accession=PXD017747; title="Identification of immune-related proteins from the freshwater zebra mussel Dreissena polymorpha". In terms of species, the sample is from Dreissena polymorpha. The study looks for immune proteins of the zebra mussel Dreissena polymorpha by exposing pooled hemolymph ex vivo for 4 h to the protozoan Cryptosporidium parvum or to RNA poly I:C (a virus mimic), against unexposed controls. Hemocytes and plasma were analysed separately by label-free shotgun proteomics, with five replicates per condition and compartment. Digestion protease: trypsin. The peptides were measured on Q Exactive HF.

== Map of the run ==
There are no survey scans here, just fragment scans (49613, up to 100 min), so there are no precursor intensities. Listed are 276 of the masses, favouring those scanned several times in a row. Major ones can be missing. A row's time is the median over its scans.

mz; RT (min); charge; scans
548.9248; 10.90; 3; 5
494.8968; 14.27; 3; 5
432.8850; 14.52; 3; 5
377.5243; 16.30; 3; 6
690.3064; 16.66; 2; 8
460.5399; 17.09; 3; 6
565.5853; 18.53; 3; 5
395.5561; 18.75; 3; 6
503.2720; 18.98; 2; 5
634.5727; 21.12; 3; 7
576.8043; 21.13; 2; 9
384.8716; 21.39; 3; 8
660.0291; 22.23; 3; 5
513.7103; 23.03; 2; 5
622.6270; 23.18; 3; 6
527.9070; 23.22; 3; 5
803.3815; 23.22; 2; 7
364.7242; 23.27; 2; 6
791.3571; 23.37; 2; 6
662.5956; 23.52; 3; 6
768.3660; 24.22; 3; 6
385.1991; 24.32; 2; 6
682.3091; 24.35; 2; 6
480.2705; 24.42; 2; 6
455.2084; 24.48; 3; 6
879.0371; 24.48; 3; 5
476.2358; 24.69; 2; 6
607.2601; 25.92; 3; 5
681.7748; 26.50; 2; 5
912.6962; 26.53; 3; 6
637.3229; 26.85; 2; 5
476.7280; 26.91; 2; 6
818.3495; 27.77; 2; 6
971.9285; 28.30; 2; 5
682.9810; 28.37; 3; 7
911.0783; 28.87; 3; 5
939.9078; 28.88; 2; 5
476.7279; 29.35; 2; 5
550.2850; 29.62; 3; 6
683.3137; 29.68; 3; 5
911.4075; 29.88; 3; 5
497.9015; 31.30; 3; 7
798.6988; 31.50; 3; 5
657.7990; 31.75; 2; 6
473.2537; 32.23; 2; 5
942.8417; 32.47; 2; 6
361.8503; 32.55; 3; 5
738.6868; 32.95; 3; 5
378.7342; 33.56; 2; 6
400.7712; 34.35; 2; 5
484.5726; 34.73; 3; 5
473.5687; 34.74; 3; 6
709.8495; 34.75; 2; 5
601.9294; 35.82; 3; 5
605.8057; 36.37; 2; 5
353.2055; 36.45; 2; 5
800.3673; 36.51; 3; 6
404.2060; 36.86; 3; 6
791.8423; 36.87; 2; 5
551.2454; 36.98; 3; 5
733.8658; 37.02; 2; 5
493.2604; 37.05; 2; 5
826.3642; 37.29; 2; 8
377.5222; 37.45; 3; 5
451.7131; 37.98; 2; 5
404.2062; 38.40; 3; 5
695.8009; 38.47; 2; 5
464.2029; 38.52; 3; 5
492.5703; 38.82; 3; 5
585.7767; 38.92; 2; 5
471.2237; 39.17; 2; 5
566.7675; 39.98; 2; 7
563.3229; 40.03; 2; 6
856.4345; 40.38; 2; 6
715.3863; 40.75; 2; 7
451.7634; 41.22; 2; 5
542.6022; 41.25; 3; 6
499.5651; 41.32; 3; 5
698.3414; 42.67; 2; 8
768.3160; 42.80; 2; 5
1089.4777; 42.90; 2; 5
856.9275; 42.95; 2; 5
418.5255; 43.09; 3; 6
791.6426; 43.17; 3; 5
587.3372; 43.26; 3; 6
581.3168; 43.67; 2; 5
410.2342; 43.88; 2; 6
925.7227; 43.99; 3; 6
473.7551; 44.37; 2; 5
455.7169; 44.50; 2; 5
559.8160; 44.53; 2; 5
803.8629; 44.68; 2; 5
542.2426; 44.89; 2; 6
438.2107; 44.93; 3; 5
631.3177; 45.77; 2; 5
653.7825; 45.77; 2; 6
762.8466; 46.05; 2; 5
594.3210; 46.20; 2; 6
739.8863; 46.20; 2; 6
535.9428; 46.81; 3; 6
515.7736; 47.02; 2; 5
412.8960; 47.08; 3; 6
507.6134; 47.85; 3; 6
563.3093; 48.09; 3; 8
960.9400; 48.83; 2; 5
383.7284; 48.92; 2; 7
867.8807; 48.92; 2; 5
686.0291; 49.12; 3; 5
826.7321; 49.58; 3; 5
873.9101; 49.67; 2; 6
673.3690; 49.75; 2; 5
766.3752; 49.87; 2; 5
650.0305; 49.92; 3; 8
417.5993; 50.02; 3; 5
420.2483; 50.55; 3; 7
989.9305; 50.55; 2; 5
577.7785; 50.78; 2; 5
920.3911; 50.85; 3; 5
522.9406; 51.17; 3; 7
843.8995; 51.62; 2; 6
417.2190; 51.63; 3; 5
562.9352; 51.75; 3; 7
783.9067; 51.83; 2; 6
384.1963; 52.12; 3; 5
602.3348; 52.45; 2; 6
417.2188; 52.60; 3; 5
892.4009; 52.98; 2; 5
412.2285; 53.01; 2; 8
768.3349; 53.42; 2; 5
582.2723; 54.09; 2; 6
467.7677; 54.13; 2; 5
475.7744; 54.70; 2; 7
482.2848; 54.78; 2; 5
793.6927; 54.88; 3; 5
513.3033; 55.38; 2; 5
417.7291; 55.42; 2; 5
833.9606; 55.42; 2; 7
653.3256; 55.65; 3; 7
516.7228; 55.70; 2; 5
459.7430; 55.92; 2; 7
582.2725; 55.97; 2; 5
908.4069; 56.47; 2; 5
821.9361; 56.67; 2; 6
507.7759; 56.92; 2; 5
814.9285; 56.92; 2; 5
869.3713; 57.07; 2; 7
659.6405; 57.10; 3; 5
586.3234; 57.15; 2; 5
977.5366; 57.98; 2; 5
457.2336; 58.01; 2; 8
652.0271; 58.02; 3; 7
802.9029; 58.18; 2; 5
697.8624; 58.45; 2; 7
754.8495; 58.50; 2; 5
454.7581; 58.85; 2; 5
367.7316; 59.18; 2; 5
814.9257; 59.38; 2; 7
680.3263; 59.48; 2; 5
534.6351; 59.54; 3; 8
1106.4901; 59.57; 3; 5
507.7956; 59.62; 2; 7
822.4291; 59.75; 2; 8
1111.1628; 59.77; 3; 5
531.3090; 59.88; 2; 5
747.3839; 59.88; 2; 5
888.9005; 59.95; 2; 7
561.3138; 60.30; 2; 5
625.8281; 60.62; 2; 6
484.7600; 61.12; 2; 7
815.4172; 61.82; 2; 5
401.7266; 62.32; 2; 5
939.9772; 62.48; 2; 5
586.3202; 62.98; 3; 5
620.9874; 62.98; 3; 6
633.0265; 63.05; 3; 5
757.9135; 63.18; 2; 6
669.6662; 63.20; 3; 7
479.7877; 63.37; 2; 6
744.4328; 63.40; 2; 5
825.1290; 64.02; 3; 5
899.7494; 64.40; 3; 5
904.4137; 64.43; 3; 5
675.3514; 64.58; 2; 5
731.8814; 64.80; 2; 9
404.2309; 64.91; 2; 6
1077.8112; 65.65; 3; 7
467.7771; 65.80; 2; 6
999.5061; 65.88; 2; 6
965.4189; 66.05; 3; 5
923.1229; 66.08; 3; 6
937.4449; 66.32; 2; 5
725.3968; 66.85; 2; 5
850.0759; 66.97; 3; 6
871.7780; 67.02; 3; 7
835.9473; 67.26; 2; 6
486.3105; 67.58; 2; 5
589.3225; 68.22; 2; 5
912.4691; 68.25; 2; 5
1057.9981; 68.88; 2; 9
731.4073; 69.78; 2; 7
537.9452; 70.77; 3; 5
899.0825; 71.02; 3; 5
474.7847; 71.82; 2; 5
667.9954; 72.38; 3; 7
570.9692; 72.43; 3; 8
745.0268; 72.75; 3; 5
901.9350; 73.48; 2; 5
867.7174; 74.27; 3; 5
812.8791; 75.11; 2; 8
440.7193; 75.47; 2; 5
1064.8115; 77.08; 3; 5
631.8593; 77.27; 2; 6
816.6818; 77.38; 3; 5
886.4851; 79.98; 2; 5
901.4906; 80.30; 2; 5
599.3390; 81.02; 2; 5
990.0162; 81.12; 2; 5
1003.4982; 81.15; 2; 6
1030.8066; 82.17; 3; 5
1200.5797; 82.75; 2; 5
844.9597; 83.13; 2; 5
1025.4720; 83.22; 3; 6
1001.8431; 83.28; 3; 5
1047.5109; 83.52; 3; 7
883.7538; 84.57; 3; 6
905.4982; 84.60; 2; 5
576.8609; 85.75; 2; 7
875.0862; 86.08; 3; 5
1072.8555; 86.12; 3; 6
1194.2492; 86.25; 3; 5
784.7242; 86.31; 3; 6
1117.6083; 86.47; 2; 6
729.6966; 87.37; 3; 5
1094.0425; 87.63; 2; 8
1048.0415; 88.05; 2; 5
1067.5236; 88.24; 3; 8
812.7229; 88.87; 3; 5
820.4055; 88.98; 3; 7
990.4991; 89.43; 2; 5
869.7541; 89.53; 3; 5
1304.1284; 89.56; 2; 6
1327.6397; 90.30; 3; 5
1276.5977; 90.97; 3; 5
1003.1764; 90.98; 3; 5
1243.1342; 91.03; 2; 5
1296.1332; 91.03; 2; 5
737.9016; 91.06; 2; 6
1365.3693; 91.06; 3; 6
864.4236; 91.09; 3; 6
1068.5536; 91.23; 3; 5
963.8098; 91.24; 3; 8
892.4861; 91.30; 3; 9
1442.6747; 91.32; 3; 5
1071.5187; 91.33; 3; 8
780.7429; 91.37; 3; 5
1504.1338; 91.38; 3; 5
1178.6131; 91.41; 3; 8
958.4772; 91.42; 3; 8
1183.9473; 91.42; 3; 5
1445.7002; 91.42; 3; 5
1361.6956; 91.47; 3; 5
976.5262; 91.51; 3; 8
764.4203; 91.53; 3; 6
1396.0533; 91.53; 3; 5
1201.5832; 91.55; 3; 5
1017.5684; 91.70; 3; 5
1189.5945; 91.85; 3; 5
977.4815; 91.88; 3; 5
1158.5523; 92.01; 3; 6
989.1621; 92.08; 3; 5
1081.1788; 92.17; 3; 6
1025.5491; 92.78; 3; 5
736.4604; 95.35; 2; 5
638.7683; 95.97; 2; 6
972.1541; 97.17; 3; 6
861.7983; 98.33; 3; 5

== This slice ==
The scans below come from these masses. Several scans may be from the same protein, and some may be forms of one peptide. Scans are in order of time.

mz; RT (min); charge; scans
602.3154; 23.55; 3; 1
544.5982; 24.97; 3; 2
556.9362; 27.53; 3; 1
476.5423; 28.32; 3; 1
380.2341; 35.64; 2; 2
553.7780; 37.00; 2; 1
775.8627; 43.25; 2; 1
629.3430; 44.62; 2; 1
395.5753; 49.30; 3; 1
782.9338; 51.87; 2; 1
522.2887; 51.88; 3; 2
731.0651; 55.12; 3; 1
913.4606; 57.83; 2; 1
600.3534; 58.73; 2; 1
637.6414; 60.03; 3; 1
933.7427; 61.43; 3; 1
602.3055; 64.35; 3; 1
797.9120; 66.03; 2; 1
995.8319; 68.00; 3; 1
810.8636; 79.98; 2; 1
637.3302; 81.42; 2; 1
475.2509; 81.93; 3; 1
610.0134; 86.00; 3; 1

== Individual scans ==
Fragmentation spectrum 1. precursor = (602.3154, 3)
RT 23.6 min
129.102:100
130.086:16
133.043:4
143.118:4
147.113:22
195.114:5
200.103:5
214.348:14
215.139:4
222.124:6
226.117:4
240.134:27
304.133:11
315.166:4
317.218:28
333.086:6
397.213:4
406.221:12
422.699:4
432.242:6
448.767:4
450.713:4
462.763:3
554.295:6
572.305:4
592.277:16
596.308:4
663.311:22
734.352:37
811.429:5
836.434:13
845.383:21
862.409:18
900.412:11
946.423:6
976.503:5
Interpreted peaks: no ion series assigned
Candidates, best first: no peptide assigned

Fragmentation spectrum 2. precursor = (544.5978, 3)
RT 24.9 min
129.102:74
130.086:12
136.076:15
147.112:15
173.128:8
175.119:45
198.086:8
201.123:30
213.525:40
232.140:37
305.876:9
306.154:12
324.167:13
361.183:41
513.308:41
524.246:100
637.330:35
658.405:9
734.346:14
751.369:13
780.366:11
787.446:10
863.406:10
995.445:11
Interpreted peaks: y(1) +R 175.119; y(2) +G 232.140; y(3) +E 361.183; y(4) +Y 524.246; y(5) +I 637.330; y(6) +N 751.369; b(3) +VSH 324.167; b(8) 780.366; b(10) +TN 995.445; y(6)-NH3 734.346; b(3)-H2O 306.154; b(9)-H2O 863.406; immonium Y 136.076
Candidates, best first:
  VSHPTSGNTNIYEGR [0.99]

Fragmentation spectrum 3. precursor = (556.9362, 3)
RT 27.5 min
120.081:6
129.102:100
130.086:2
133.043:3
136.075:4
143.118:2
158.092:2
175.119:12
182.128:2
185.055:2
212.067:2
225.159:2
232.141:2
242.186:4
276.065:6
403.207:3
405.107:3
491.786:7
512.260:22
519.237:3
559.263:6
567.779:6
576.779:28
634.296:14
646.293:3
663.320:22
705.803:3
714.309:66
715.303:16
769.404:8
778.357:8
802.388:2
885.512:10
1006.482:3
Interpreted peaks: y(1) +R 175.119; y(3) +NN 403.207; y(5) +PY 663.320; y(8)^2 +GFR 512.260; y(9)^2 +E 576.779; y(10)^2 +D 634.296; y(11)^2 +C[Carbamidomethyl] 714.309; y(12)^2 +K 778.357; y(12)^3 519.237; b(2) +LK 242.186; b(5) +C[Carbamidomethyl]DE 646.293; b(8) +GFR 1006.482; y(1)-NH3 158.092; y(6)-NH3 802.388; y(9)-H2O^2 567.779; y(11)-NH3^2 705.803; b(2)-NH3 225.159; int C[Carbamidomethyl]D 276.065; int C[Carbamidomethyl]DE 405.107; immonium F 120.081; immonium C(cam) 133.043; immonium Y 136.075
Candidates, best first:
  LKC[Carbamidomethyl]DEGFRPYNNR [0.99]

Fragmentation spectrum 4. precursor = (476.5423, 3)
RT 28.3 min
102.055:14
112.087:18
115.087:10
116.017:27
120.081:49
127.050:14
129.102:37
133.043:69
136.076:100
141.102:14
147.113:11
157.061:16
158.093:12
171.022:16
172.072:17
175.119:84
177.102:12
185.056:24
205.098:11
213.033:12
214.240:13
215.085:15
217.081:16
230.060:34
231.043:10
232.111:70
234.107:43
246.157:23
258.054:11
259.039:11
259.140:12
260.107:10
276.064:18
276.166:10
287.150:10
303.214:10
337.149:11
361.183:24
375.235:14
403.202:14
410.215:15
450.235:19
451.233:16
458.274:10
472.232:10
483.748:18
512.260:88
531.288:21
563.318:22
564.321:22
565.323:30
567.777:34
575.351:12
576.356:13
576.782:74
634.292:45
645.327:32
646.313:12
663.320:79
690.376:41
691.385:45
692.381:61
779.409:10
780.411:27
Against scan 3, this peptide measures about 241.18 Da lighter. Shared peaks include scan 3's y(1), y(3), y(5), y(8)^2, y(9)^2 and y(10)^2.
Interpreted peaks: y(1) +R 175.119; y(3) +NN 403.202; y(5) +PY 663.320; y(6)^2 +R 410.215; y(7)^2 +F 483.748; y(8)^2 +G 512.260; y(9)^2 +E 576.782; y(10)^2 +D 634.292; b(2) +C[Carbamidomethyl]D 276.064; y(1)-NH3 158.093; y(9)-H2O^2 567.777; b(2)-H2O 258.054; a(1) 133.043; int GF-CO 177.102; int GF 205.098; immonium E 102.055; immonium R-NH3 112.087; immonium F 120.081; immonium Y 136.076
Candidates, best first:
  C[Carbamidomethyl]DEGFRPYNNR [0.99]

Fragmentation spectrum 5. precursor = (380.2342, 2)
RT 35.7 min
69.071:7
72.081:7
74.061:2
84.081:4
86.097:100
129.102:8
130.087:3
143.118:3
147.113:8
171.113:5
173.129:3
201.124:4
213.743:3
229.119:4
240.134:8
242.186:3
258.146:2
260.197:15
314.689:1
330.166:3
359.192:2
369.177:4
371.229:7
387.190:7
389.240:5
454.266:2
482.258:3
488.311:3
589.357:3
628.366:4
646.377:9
Interpreted peaks: y(1) +K 147.113; y(2) +L 260.197; y(3) +E 389.240; y(4) +V 488.311; y(5) +T 589.357; y(6) +G 646.377; b(2) +IG 171.113; b(4) +TV 371.229; y(1)-H2O 129.102; y(1)-NH3 130.087; y(2)-H2O 242.186; y(6)-H2O 628.366; y(6)-H2O^2 314.689; b(5)-H2O 482.258; a(2) 143.118; int TV-CO 173.129; int TV 201.124; int VE 229.119; int GTV-H2O 240.134; int GTV 258.146; int TVE 330.166; int GTVE 387.190; immonium V 72.081; immonium T 74.061; immonium K-NH3 84.081; immonium L/I 86.097
Candidates, best first:
  IGTVELK [0.99]

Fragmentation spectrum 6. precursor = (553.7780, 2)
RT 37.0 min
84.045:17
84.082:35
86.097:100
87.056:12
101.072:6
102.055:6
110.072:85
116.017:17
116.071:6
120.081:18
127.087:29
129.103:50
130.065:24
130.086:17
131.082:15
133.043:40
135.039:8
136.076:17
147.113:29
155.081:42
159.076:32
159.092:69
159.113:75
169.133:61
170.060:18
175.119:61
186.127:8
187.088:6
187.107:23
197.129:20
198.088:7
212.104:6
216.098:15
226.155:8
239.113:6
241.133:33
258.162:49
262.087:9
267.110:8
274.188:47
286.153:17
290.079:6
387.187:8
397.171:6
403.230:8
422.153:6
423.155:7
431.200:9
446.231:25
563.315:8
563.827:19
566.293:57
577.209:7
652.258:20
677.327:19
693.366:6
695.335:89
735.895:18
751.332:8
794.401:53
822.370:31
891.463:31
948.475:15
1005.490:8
Interpreted peaks: y(1) +R 175.119; y(2) +V 274.188; y(3) +E 403.230; y(4) +Y 566.293; y(5) +E 695.335; y(6) +V 794.401; y(7) +P 891.463; y(7)^2 446.231; y(8) +G 948.475; y(9) +G 1005.490; b(2) +TG 159.076; b(3) +G 216.098; y(5)-H2O 677.327; b(3)-H2O 198.088; a(2) 131.082; int GGP 212.104; int EYE 422.153; immonium E-H2O 84.045; immonium E 102.055; immonium Y 136.076
Candidates, best first:
  TGGPVEYEVR [0.99]

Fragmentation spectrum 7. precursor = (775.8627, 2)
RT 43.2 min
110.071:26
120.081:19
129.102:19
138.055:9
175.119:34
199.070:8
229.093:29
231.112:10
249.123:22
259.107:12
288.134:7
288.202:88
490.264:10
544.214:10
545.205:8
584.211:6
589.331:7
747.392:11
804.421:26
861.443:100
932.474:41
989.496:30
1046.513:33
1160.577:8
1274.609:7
Interpreted peaks: y(1) +R 175.119; y(2) +L 288.202; y(4) +SD 490.264; y(5) +V 589.331; y(7) +GT 747.392; y(8) +G 804.421; y(9) +G 861.443; y(10) +A 932.474; y(11) +G 989.496; y(12) +G 1046.513; y(13) +N 1160.577; y(15) +GG 1274.609; b(2)-H2O 259.107; b(6)-H2O 544.214; b(6)-NH3 545.205; a(2) 249.123; int GGN 229.093; immonium F 120.081
Candidates, best first:
  EFGGNGGAGGGTVSDLR [0.99]

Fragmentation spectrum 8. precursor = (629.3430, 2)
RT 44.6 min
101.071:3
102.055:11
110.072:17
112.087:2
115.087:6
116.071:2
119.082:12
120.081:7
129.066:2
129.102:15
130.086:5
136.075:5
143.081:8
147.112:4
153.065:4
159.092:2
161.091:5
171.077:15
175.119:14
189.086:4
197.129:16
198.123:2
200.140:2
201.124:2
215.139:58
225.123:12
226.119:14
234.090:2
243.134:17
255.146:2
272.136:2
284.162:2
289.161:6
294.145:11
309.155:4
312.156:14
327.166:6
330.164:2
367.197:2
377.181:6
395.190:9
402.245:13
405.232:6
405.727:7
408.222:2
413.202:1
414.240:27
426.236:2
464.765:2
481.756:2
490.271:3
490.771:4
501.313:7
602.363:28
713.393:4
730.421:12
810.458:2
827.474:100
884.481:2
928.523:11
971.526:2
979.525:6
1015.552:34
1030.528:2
Interpreted peaks: y(1) +R 175.119; y(2) +N 289.161; y(3) +I 402.245; y(4) +V 501.313; y(5) +T 602.363; y(6) +Q 730.421; y(7) +P 827.474; y(7)^2 414.240; y(8) +T 928.523; y(8)^2 464.765; y(9) +S 1015.552; b(2) +EL 243.134; b(3) +S 330.164; y(2)-NH3 272.136; y(6)-NH3 713.393; y(7)-H2O^2 405.232; y(7)-NH3^2 405.727; b(2)-H2O 225.123; b(3)-H2O 312.156; b(4)-H2O 413.202; a(1) 102.055; a(2) 215.139; int ST-CO 161.091; int ST-H2O 171.077; int ST 189.086; int PQ-CO 198.123; int LS 201.124; int PQ 226.119; int TPQ-H2O 309.155; int TPQ 327.166; int PQTV 426.236; immonium Q 101.071; immonium R-NH3 112.087
Candidates, best first:
  ELSTPQTVINR [0.99]

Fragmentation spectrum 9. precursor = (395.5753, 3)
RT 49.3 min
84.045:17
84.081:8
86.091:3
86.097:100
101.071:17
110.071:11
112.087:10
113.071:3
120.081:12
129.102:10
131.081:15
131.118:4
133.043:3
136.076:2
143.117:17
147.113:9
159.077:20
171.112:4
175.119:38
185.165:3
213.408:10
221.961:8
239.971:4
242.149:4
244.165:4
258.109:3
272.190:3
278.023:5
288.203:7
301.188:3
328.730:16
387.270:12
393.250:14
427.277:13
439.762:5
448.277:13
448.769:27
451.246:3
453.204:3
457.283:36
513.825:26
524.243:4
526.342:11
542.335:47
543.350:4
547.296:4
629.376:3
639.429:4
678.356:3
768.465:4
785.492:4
Interpreted peaks: y(1) +R 175.119; y(4)^2 +VLR 272.190; y(5)^2 +I 328.730; y(6) +E 785.492; y(6)^2 393.250; y(7)^2 +Q 457.283; y(8)^2 +L 513.825; y(9)^2 +G 542.335; b(2) +TG 159.077; y(3)-NH3 427.277; y(4)-NH3 526.342; y(5)-NH3 639.429; y(6)-NH3 768.465; y(7)-H2O^2 448.277; y(7)-NH3^2 448.769; a(2) 131.081; a(3) 244.165; int GL-CO 143.117; int GL 171.112; int LQ 242.149; int QE 258.109; immonium E-H2O 84.045; immonium L/I 86.097; immonium Q 101.071; immonium R-NH3 112.087
Candidates, best first:
  TGLQEIVLRR [0.99]

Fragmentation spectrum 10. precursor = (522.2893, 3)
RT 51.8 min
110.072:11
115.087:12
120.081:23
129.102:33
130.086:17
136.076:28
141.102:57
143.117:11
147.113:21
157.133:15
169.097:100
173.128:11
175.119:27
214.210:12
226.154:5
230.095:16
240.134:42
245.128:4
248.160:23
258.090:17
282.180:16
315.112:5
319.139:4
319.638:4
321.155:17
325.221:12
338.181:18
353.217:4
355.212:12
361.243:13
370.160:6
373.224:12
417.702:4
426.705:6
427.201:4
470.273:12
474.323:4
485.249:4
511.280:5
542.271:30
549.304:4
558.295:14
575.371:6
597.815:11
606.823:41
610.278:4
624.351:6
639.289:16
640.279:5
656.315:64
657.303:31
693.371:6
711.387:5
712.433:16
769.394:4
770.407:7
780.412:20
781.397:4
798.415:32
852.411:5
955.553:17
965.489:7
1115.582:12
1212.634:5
Interpreted peaks: y(1) +K 147.113; y(2) +T 248.160; y(3) +L 361.243; y(4) +I 474.323; y(5) +T 575.371; y(6) +H 712.433; y(9) +GSV 955.553; y(10) +C[Carbamidomethyl] 1115.582; y(10)^2 558.295; y(11) +P 1212.634; y(11)^2 606.823; b(2) +AP 169.097; b(3) +A 240.134; b(4) +L 353.217; y(1)-H2O 129.102; y(1)-NH3 130.086; y(11)-H2O^2 597.815; a(2) 141.102; a(4) 325.221; int PC[Carbamidomethyl]-CO 230.095; int PC[Carbamidomethyl] 258.090; int PAL 282.180; int PC[Carbamidomethyl]G 315.112; immonium H 110.072
Candidates, best first:
  APALPC[Carbamidomethyl]GSVHTILTK [0.99]
Probable co-eluting peptide: KPFPPGSSINGFYR/3 at m/z 522.94, with y(1) 175.119; b(2) 226.154; y(2) 338.181; b(3) 373.224; b(4) 470.273; y(3) 485.249; y(4) 542.271; b(6) 624.351; y(5) 656.315; y(6) 769.394; b(8) 798.415

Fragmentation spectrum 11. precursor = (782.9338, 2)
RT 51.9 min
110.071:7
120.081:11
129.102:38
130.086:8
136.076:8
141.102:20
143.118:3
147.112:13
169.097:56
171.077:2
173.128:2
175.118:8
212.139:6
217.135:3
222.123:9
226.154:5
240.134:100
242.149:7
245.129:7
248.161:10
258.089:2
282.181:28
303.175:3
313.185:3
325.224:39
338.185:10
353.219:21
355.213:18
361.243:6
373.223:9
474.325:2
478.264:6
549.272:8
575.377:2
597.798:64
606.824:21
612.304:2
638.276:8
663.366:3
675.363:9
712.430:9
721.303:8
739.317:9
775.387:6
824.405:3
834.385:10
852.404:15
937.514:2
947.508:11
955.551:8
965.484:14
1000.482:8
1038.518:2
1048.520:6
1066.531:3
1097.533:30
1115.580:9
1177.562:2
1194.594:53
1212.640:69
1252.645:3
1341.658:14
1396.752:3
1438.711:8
The same neutral mass as scan 10, in a different charge state and at about the same time. Shared peaks include that scan's y(3), y(4), y(5), y(6), y(9), y(10), y(11) and y(11)^2.
Interpreted peaks: y(1) +K 147.112; y(2) +T 248.161; y(3) +L 361.243; y(4) +I 474.325; y(5) +T 575.377; y(6) +H 712.430; y(9) +GSV 955.551; y(10) +C[Carbamidomethyl] 1115.580; y(11) +P 1212.640; y(11)^2 606.824; y(12)^2 +L 663.366; y(13) +A 1396.752; b(2) +AP 169.097; b(3) +A 240.134; b(4) +L 353.219; y(1)-H2O 129.102; y(1)-NH3 130.086; b(3)-H2O 222.123; a(2) 141.102; a(3) 212.139; a(4) 325.224; int PC[Carbamidomethyl] 258.089; int PAL 282.181; immonium H 110.071
Candidates, best first:
  APALPC[Carbamidomethyl]GSVHTILTK [0.90]
Probable co-eluting peptide: KPFPPGSSINGFYR/2 at m/z 783.91, with y(1) 175.118; b(2) 226.154; b(3) 373.223; y(9) 1000.482; y(10) 1097.533; y(11) 1194.594; y(12) 1341.658; y(13) 1438.711

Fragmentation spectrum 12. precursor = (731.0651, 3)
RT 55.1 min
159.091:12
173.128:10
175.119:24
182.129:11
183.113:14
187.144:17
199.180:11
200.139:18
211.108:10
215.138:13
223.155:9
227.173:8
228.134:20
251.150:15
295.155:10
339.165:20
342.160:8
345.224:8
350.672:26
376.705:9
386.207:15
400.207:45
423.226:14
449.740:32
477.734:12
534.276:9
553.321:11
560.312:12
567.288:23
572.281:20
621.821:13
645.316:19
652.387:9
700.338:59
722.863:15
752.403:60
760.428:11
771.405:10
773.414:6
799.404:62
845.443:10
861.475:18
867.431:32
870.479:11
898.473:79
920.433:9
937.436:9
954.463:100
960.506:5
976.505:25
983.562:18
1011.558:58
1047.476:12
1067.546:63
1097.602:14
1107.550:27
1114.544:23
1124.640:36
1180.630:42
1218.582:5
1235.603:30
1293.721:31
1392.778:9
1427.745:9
Interpreted peaks: y(1) +R 175.119; y(4) +YTQ 567.288; y(6) +GK 752.403; y(6)^2 376.705; y(7) +D 867.431; y(8) +S 954.463; y(8)^2 477.734; y(9) +I 1067.546; y(9)^2 534.276; y(10) +L 1180.630; y(11) +I 1293.721; y(12) +V 1392.778; b(5) 572.281; b(6) +Q 700.338; b(6)^2 350.672; b(7) +V 799.404; b(7)^2 400.207; b(8) +V 898.473; b(8)^2 449.740; b(9) +I 1011.558; b(10) +L 1124.640; y(8)-NH3 937.436; b(6)-NH3^2 342.160; a(7) 771.405; a(8) 870.479; a(9) 983.562; int IL-CO 199.180; int QV-CO 200.139; int IL 227.173; int QV 228.134
Candidates, best first:
  TRDAQQVVILISDGKYTQR [0.99]

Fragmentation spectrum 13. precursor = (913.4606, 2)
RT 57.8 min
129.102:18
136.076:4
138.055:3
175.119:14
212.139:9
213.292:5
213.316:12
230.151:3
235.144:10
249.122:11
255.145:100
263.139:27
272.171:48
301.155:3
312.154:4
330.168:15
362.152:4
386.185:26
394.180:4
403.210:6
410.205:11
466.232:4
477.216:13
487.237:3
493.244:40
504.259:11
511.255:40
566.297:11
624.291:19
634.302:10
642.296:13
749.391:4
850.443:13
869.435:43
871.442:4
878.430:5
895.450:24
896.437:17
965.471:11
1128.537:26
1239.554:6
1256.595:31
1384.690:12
Interpreted peaks: no ion series assigned
Candidates, best first: no peptide assigned

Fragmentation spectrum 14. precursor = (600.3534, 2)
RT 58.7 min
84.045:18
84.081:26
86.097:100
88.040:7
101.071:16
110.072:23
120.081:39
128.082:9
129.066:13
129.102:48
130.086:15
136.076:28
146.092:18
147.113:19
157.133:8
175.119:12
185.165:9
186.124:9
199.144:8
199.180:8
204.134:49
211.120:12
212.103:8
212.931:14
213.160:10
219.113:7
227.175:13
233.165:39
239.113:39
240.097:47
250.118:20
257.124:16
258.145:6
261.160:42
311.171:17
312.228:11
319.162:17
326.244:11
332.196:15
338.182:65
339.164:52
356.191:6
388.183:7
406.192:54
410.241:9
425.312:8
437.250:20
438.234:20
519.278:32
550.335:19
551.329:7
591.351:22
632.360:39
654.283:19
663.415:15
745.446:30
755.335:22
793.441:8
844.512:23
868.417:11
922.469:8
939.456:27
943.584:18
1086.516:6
Interpreted peaks: y(1) +K 147.113; y(2) +G 204.134; y(3) +D 319.162; y(4) +S 406.192; y(5) +I 519.278; y(6) +L 632.360; y(7) +I 745.446; y(8) +V 844.512; y(9) +V 943.584; b(2) +QQ 257.124; b(3) +V 356.191; y(1)-H2O 129.102; y(1)-NH3 130.086; y(2)-H2O 186.124; y(4)-H2O 388.183; b(2)-H2O 239.113; b(2)-NH3 240.097; b(3)-H2O 338.182; b(3)-NH3 339.164; b(4)-H2O 437.250; b(4)-NH3 438.234; b(5)-H2O 550.335; b(6)-H2O 663.415; a(1) 101.071; prec-H2O^2 591.351; int VI-CO 185.165; int VV 199.144; int IL-CO 199.180; int VI 213.160; int IL 227.175; int VVI 312.228; int VIL 326.244; int VVIL 425.312; immonium Q-NH3 84.045; immonium K-NH3 84.081; immonium L/I 86.097; immonium D 88.040
Candidates, best first:
  QQVVILISDGK [0.99]
Probable co-eluting peptide: IFALTGSGDYR/2 at m/z 600.31, with y(1) 175.119; b(2) 261.160; b(3) 332.196; y(6) 654.283; y(7) 755.335; y(8) 868.417; y(9) 939.456; y(10) 1086.516

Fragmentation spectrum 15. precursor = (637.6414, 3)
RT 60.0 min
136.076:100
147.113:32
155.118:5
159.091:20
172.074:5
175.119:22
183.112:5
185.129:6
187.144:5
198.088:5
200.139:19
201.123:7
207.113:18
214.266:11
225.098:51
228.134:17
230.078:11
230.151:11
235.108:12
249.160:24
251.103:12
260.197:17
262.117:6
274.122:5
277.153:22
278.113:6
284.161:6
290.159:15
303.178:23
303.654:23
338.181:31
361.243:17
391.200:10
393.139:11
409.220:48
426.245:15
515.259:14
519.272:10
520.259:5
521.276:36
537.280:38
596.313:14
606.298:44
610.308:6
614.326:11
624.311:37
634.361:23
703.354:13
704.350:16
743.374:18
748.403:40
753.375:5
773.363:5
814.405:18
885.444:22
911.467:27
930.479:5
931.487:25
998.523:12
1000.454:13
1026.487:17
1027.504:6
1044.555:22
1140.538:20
Interpreted peaks: y(1) +K 147.113; y(2) +I 260.197; y(3) +T 361.243; y(4) +C[Carbamidomethyl] 521.276; y(5) +L 634.361; y(6) +N 748.403; y(7) +Y 911.467; y(8) +D 1026.487; y(9) +N 1140.538; b(2) +HS 225.098; b(3) +L 338.181; b(4) +A 409.220; b(5) +Q 537.280; b(6) +S 624.311; b(9) +FND 1000.454; b(5)-H2O 519.272; b(6)-H2O 606.298; b(6)-H2O^2 303.654; b(7)-H2O 753.375; a(6) 596.313; int SL-H2O 183.112; int LA 185.129; int NL-CO 200.139; int SL 201.123; int SF-CO 207.113; int NL 228.134; int ND 230.078; int SF 235.108; int FN 262.117; int LC[Carbamidomethyl] 274.122; int YN 278.113; int YNL 391.200; int NDY 393.139; immonium Y 136.076
Candidates, best first:
  HSLAQSFNDYNLC[Carbamidomethyl]TIK [0.99]
Probable co-eluting peptide: YLIAAEVPDAGR/2 at m/z 637.84, with y(1) 175.119; b(2) 277.153; y(3) 303.178; y(5) 515.259; y(6) 614.326; y(7) 743.374; y(8) 814.405; y(9) 885.444; y(10) 998.523

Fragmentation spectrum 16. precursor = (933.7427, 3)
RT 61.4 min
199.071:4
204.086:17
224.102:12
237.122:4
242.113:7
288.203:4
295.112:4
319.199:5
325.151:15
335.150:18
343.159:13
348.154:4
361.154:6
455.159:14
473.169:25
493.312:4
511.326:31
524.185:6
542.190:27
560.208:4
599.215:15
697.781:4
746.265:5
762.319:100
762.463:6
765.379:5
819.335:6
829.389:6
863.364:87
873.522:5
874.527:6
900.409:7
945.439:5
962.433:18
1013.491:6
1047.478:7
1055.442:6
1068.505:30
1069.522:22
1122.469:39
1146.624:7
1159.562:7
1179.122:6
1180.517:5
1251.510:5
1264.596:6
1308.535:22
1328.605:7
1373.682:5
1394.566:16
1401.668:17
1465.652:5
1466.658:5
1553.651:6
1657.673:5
Interpreted peaks: y(3) +TAK 319.199; y(7) 829.389; y(8) +A 900.409; y(9) +I 1013.491; y(12) +DAE 1328.605; y(13) +H 1465.652; y(7)-CH4SO 765.379; y(12)-CH4SO 1264.596; y(13)-CH4SO 1401.668; y(19)-NH3^2 1055.442; b(3)-H2O 242.113; b(4)-H2O 343.159; b(15)-H2O^2 819.335; y(13) 13C 1466.658
Candidates, best first:
  GTTTYFSSNC[Carbamidomethyl]NVHDAEIASEFM[Oxidation]TAK via the M+2 peak [0.85]

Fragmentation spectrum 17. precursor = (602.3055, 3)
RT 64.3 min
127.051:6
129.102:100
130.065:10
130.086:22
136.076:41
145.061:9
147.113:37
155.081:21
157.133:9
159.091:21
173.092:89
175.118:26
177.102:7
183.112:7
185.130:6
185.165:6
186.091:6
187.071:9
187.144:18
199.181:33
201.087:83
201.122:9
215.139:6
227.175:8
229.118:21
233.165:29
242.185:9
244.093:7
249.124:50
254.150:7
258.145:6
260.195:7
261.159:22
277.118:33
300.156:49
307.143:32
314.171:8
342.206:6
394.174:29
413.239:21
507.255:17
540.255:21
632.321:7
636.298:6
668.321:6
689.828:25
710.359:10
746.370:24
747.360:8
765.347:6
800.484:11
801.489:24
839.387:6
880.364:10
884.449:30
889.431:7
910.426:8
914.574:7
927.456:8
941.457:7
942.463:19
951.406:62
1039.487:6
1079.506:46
Interpreted peaks: y(1) +K 147.113; y(2) +C[Carbamidomethyl] 307.143; y(3) +S 394.174; y(4) +L 507.255; y(5) +E 636.298; y(6) +E 765.347; y(7) +D 880.364; y(8) +A 951.406; y(9) +K 1079.506; y(9)^2 540.255; y(11)^2 +AI 632.321; y(12)^2 +D 689.828; y(13)^2 +I 746.370; b(2) +AE 201.087; b(3) +I 314.171; y(1)-H2O 129.102; y(1)-NH3 130.086; a(2) 173.092; int AI-CO 157.133; int LS-H2O 183.112; int AI 185.130; int DA 187.071; int II-CO 199.181; int LS 201.122; int II 227.175; int ID 229.118; int IK 242.185; int IDA 300.156; int IIDA 413.239
Candidates, best first:
  AEIIDAIKADEELSC[Carbamidomethyl]K [0.99]

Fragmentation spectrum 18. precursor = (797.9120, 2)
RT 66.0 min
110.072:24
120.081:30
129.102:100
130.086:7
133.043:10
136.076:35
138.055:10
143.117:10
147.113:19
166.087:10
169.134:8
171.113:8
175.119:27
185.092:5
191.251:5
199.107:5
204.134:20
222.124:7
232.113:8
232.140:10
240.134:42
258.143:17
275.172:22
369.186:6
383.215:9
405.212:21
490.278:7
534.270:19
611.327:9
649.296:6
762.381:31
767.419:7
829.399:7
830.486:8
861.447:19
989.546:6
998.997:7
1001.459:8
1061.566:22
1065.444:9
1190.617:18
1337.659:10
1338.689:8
Interpreted peaks: y(1) +K 147.113; y(2) +G 204.134; y(5) +C[Propionamide]VG 534.270; y(6) +D 649.296; y(7) +L 762.381; y(8) +V 861.447; y(11) +ESL 1190.617; y(12) +F 1337.659; b(2) +EK 258.143; b(3) +F 405.212; b(9) 1061.566; y(1)-H2O 129.102; y(1)-NH3 130.086; b(2)-H2O 240.134; immonium F 120.081
Candidates, best first:
  EKFESLVLDC[Propionamide]VGGK [0.70]

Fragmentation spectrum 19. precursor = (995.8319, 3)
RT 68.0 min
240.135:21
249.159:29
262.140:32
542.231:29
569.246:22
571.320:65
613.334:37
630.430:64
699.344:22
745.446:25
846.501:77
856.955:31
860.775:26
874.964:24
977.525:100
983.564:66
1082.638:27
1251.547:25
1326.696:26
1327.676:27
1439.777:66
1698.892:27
Interpreted peaks: y(5) 630.430; y(6) +D 745.446; y(7) +T 846.501; y(8) +H 983.564; y(9) +V 1082.638; y(11) +ED 1326.696; y(12) +L 1439.777; y(15) +STA 1698.892; b(4) 542.231
Candidates, best first:
  EFQHGEGGTGTAISTALEDVHTDILTKR via the M+2 peak [0.90]

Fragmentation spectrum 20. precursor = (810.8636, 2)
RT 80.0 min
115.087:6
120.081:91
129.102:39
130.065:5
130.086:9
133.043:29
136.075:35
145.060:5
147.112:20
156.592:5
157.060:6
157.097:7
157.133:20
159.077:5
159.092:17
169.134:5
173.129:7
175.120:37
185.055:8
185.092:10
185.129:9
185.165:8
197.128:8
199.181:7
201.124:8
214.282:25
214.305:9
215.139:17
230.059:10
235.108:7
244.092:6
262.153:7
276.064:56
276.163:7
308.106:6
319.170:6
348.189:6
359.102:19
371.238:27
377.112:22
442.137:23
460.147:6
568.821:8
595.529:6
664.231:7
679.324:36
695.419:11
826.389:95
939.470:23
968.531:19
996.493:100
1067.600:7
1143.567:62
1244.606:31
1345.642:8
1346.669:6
Interpreted peaks: y(1) +R 175.120; y(2) +S 262.153; y(3) +G 319.170; y(6) +SC[Carbamidomethyl]L 679.324; y(7) +F 826.389; y(8) +I 939.470; y(9) +G 996.493; y(10) +F 1143.567; y(11) +T 1244.606; y(12) +T 1345.642; b(2) +C[Carbamidomethyl]D 276.064; b(3) +T 377.112; b(3)-H2O 359.102; b(4)-H2O 460.147; b(6)-H2O 664.231; a(1) 133.043; int GS 145.060; int FS 235.108; int IFS 348.189; immonium F 120.081
Candidates, best first:
  C[Carbamidomethyl]DTTFGIFSC[Carbamidomethyl]LGSR [0.99]

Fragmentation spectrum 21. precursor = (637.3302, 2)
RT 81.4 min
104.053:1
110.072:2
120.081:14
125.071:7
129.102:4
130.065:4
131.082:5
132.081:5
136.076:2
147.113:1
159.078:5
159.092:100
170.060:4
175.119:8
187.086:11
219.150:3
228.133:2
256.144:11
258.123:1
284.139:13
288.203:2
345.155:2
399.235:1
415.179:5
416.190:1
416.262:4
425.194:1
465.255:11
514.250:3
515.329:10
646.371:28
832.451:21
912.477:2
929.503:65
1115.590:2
Interpreted peaks: y(1) +R 175.119; y(2) +L 288.203; y(3) +Q 416.262; y(4) +V 515.329; y(5) +M 646.371; y(6) +W 832.451; y(7) +P 929.503; y(7)^2 465.255; y(8) +W 1115.590; b(2) +SA 159.078; b(3) +W 345.155; y(3)-NH3 399.235; y(7)-NH3 912.477; a(2) 131.082; int VQ 228.133; int WP-CO 256.144; int AW 258.123; int WP 284.139; int PWM 415.179; int PWMV 514.250; immonium M 104.053; immonium W 159.092
Candidates, best first:
  SAWPWMVQLR [0.99]

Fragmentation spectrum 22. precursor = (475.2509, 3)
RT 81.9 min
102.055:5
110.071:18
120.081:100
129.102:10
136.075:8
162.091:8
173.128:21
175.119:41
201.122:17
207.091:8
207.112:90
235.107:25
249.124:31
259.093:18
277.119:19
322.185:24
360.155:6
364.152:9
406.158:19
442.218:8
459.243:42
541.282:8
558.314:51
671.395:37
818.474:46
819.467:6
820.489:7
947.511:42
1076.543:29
Interpreted peaks: y(1) +R 175.119; y(2) +F 322.185; y(3) +H 459.243; y(4) +V 558.314; y(5) +L 671.395; y(6) +F 818.474; y(7) +E 947.511; y(8) +E 1076.543; b(2) +IS 201.122; y(3)-NH3 442.218; y(4)-NH3 541.282; a(2) 173.128; int SF-CO 207.112; int SF 235.107; int FE-CO 249.124; int EE 259.093; int FE 277.119; int FEE 406.158; immonium E 102.055; immonium H 110.071; immonium F 120.081
Candidates, best first:
  ISFEEFLVHFR [0.99]

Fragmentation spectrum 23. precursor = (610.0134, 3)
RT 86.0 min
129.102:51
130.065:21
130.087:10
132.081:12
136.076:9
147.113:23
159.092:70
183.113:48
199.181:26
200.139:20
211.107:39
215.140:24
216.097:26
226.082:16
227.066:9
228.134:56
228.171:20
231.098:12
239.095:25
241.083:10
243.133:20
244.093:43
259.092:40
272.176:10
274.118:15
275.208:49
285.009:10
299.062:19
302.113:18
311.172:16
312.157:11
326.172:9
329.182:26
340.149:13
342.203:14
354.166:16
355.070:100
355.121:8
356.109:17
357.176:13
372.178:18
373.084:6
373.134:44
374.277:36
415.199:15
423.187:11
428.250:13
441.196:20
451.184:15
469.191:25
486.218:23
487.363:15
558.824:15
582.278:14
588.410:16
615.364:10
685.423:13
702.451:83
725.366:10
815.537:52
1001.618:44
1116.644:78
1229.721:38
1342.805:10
Interpreted peaks: no ion series assigned
Candidates, best first: no peptide assigned

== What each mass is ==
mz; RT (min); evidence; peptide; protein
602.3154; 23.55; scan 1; not assigned; -
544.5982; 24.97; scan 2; VSHPTSGNTNIYEGR; Uncharacterized protein (A0A9D4KVQ6)
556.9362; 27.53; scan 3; LKC[Carbamidomethyl]DEGFRPYNNR; C3/C5 convertase (A0A9D4FB33)
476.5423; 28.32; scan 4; C[Carbamidomethyl]DEGFRPYNNR; C3/C5 convertase (A0A9D4FB33)
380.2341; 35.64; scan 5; IGTVELK; C3/C5 convertase (A0A9D4FB33)
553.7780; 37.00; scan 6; TGGPVEYEVR; Dipeptidyl peptidase 3 (A0A9D4QVA4)
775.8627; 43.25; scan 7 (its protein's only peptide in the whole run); EFGGNGGAGGGTVSDLR; Uncharacterized protein (A0A9D4MPB2) (rests on one peptide)
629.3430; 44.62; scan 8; ELSTPQTVINR; Sushi, von Willebrand factor type A, EGF and pentraxin domain-containing protein 1 (A0A9D4FP90)
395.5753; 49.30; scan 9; TGLQEIVLRR; EF-hand domain-containing protein (A0A9D3YXX2)
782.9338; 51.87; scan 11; APALPC[Carbamidomethyl]GSVHTILTK; C3/C5 convertase (A0A9D4FB33)
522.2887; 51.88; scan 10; APALPC[Carbamidomethyl]GSVHTILTK; C3/C5 convertase (A0A9D4FB33)
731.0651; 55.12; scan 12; TRDAQQVVILISDGKYTQR; C3/C5 convertase (A0A9D4FB33)
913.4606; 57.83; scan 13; not assigned; -
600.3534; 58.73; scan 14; QQVVILISDGK; C3/C5 convertase (A0A9D4FB33)
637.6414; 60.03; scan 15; HSLAQSFNDYNLC[Carbamidomethyl]TIK; Uncharacterized protein (A0A9D4KVQ6)
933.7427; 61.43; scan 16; GTTTYFSSNC[Carbamidomethyl]NVHDAEIASEFM[Oxidation]TAK via the M+2 peak; Dipeptidyl peptidase 3 (A0A9D4QVA4)
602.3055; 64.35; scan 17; AEIIDAIKADEELSC[Carbamidomethyl]K; EF-hand domain-containing protein (A0A9D3YXX2)
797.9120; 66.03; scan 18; EKFESLVLDC[Propionamide]VGGK (uncertain); Dipeptidyl peptidase 3 (A0A9D4QVA4), if the peptide is right
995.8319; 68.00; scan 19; EFQHGEGGTGTAISTALEDVHTDILTKR via the M+2 peak; C3/C5 convertase (A0A9D4FB33)
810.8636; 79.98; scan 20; C[Carbamidomethyl]DTTFGIFSC[Carbamidomethyl]LGSR; Sushi, von Willebrand factor type A, EGF and pentraxin domain-containing protein 1 (A0A9D4FP90)
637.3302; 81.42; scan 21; SAWPWMVQLR; C3/C5 convertase (A0A9D4FB33)
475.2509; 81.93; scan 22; ISFEEFLVHFR; EF-hand domain-containing protein (A0A9D3YXX2)
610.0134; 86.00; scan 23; not assigned; -

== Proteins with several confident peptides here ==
- Scans 2 and 15: 2 peptides of Uncharacterized protein (DPMN_089306, A0A9D4KVQ6). These scans cover residues 840-854 and 893-908 of its 913 residues.
- Scans 3, 4, 5, 10, 11, 12, 14, 19 and 21: 8 peptides of C3/C5 convertase (DPMN_149288, A0A9D4FB33). These scans cover residues 47-59, 333-360, 366-384, 452-466, 481-490 and 529-535 of its 758 residues.
- Scans 6 and 16: 2 peptides of Dipeptidyl peptidase 3 (DPMN_086530, A0A9D4QVA4). These scans cover residues 189-213 and 226-235 of its 459 residues. Scan 18 may belong here too.
- Scans 8 and 20: 2 peptides of Sushi, von Willebrand factor type A, EGF and pentraxin domain-containing protein 1 (DPMN_153634, A0A9D4FP90). These scans cover residues 175-185 and 293-306 of its 718 residues.
- Scans 9, 17 and 22: 3 peptides of EF-hand domain-containing protein (DPMN_067769, A0A9D3YXX2). These scans cover residues 86-95, 146-156 and 182-197 of its 231 residues.